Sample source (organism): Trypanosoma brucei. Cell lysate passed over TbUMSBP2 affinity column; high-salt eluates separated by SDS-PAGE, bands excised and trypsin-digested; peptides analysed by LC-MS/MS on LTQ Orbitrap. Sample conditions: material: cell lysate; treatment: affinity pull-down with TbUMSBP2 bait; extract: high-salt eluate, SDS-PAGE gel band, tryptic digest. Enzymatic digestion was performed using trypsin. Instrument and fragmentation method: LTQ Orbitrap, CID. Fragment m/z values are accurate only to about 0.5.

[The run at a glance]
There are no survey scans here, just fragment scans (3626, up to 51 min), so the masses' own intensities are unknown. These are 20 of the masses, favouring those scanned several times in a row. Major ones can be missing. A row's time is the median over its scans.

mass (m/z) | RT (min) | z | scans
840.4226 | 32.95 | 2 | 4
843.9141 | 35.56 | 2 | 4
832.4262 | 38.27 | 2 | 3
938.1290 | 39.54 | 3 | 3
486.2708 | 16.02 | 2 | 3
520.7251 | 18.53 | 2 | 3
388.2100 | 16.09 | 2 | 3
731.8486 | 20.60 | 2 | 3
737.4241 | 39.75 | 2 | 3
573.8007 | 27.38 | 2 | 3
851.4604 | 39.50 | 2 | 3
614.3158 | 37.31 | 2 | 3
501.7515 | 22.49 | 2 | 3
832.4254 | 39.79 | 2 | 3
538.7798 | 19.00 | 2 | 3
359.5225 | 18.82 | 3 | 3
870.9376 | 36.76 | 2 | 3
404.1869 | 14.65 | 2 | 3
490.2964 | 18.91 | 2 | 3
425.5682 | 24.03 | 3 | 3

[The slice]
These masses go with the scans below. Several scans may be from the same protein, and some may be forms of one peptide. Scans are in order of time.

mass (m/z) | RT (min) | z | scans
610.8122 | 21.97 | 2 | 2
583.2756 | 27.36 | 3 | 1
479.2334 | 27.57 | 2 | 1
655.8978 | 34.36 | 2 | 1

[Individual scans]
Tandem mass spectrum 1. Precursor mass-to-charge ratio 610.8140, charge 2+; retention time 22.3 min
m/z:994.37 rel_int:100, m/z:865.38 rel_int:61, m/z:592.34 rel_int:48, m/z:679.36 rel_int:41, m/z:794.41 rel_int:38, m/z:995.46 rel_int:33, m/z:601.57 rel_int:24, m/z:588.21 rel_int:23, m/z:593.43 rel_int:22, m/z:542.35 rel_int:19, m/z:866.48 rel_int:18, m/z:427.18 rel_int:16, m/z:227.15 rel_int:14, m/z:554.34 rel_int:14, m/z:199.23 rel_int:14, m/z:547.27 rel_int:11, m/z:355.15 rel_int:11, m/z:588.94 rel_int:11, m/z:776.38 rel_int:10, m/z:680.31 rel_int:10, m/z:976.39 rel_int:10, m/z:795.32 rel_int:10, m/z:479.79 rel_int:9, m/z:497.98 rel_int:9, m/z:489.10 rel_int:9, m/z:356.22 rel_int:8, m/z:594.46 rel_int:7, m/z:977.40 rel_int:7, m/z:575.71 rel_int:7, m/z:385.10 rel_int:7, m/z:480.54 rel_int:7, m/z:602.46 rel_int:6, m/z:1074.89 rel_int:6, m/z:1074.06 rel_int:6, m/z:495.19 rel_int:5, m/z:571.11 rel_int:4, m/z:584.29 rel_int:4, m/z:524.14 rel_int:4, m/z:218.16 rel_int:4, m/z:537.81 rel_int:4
Peaks accounted for:
a2: 199.23
y2: 218.16
b2: 227.15
b3: 356.22
b4: 427.18
y4: 495.19
y9²⁺: 497.98
b5-H2O: 524.14
b5: 542.35
y10²⁺: 554.34
y5: 592.34
y5 isotope: 593.43
precursor-H2O²⁺: 601.57
y6: 679.36
y6 isotope: 680.31
y7-H2O: 776.38
y7: 794.41
y7 isotope: 795.32
y8: 865.38
y8 isotope: 866.48
y9-H2O: 976.39
y9: 994.37
y9 isotope: 995.46
Peptide candidates:
1. ILEADSPYNAK - very high
From: Peptidase M20/M25/M40, putative (Tb06.28F21.350, Q581E8)

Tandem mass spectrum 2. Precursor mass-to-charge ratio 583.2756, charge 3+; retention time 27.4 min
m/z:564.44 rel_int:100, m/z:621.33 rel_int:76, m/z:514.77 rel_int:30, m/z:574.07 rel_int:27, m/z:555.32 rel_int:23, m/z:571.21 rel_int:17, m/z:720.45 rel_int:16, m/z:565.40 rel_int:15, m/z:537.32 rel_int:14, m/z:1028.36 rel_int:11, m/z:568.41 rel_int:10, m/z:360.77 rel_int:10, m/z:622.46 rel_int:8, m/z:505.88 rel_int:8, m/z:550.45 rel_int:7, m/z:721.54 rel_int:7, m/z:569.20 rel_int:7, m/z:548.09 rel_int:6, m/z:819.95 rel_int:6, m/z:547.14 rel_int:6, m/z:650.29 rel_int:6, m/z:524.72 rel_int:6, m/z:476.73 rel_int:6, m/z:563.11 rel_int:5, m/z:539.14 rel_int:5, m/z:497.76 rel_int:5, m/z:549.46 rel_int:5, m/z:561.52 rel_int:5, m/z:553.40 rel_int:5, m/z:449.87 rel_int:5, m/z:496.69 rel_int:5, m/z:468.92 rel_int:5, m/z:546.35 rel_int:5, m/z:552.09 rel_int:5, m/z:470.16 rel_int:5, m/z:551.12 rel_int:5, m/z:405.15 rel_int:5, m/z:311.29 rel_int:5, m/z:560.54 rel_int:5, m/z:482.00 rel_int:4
Peaks accounted for:
y5²⁺: 311.29
y6²⁺: 360.77
b11²⁺: 514.77
b12-H2O²⁺: 555.32
b12²⁺: 564.44
y5: 621.33
y5 isotope: 622.46
y6: 720.45
y6 isotope: 721.54
b11: 1028.36
Peptide candidates:
1. EGM(ox)HSGLSGGVVPDSFR - low
From: Peptidase M20/M25/M40, putative (Tb06.28F21.350, Q581E8), if the peptide is right

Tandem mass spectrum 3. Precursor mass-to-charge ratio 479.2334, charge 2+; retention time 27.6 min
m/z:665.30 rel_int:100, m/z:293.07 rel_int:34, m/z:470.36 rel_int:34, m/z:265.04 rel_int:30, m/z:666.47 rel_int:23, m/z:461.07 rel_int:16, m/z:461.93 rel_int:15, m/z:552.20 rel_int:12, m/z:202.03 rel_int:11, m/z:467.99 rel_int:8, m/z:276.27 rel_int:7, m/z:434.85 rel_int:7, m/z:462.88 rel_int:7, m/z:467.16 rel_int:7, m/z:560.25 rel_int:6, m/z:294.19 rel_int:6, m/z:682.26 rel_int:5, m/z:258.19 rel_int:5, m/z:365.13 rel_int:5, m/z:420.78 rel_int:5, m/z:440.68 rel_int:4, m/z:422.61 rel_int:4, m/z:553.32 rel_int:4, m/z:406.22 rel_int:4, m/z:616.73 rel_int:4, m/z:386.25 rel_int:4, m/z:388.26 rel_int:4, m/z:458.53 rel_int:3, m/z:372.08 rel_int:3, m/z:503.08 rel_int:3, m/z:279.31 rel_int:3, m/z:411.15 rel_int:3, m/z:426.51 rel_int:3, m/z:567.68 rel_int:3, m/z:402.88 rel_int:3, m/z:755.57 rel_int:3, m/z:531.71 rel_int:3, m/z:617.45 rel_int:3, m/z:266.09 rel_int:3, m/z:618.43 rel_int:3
Peaks accounted for:
y2-H2O: 258.19
a2: 265.04
y2: 276.27
b2: 293.07
b3: 406.22
precursor-H2O²⁺: 470.36
y4: 552.20
y5: 665.30
y5 isotope: 666.47
b5: 682.26
Peptide candidates:
1. YELFEEK - high
From: Peptidase M20/M25/M40, putative (Tb06.28F21.350, Q581E8)

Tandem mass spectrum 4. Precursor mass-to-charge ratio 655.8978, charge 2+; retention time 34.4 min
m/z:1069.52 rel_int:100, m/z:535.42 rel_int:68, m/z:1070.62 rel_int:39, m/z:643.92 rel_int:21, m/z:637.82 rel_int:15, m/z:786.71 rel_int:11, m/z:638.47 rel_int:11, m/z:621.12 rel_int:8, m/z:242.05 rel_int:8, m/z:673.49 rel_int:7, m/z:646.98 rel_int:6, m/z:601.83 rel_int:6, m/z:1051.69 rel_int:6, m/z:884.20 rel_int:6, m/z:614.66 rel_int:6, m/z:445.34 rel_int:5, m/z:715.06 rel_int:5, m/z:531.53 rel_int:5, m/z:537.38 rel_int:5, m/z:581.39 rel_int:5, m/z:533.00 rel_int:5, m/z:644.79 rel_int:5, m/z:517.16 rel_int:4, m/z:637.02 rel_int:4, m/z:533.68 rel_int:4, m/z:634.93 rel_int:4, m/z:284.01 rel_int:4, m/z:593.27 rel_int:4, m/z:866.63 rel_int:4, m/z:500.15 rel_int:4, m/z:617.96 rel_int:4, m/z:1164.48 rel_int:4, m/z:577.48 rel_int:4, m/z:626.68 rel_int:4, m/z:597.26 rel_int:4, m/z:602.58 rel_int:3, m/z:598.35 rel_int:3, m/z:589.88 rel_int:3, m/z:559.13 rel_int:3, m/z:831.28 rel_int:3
Peaks accounted for:
b2: 242.05
y4: 445.34
y9²⁺: 535.42
b5: 638.47
precursor-H2O²⁺: 646.98
y6: 673.49
y7: 786.71
b7: 866.63
y9-H2O: 1051.69
y9: 1069.52
y9 isotope: 1070.62
Peptide candidates:
1. LKPWLVEALNK - very high
From: Peptidase M20/M25/M40, putative (Tb06.28F21.350, Q581E8)

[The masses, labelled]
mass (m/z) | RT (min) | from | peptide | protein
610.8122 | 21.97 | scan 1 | ILEADSPYNAK | Tb06.28F21.350
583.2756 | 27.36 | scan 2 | EGM(ox)HSGLSGGVVPDSFR (uncertain) | Tb06.28F21.350, if the peptide is right
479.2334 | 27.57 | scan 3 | YELFEEK | Tb06.28F21.350
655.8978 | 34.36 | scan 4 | LKPWLVEALNK | Tb06.28F21.350

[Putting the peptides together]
- Scans 1, 3 and 4: 3 peptides of Peptidase M20/M25/M40, putative (Tb06.28F21.350, Q581E8). These scans cover residues 68-74, 356-366 and 383-393 of its 475 residues. Scan 2 may belong here too.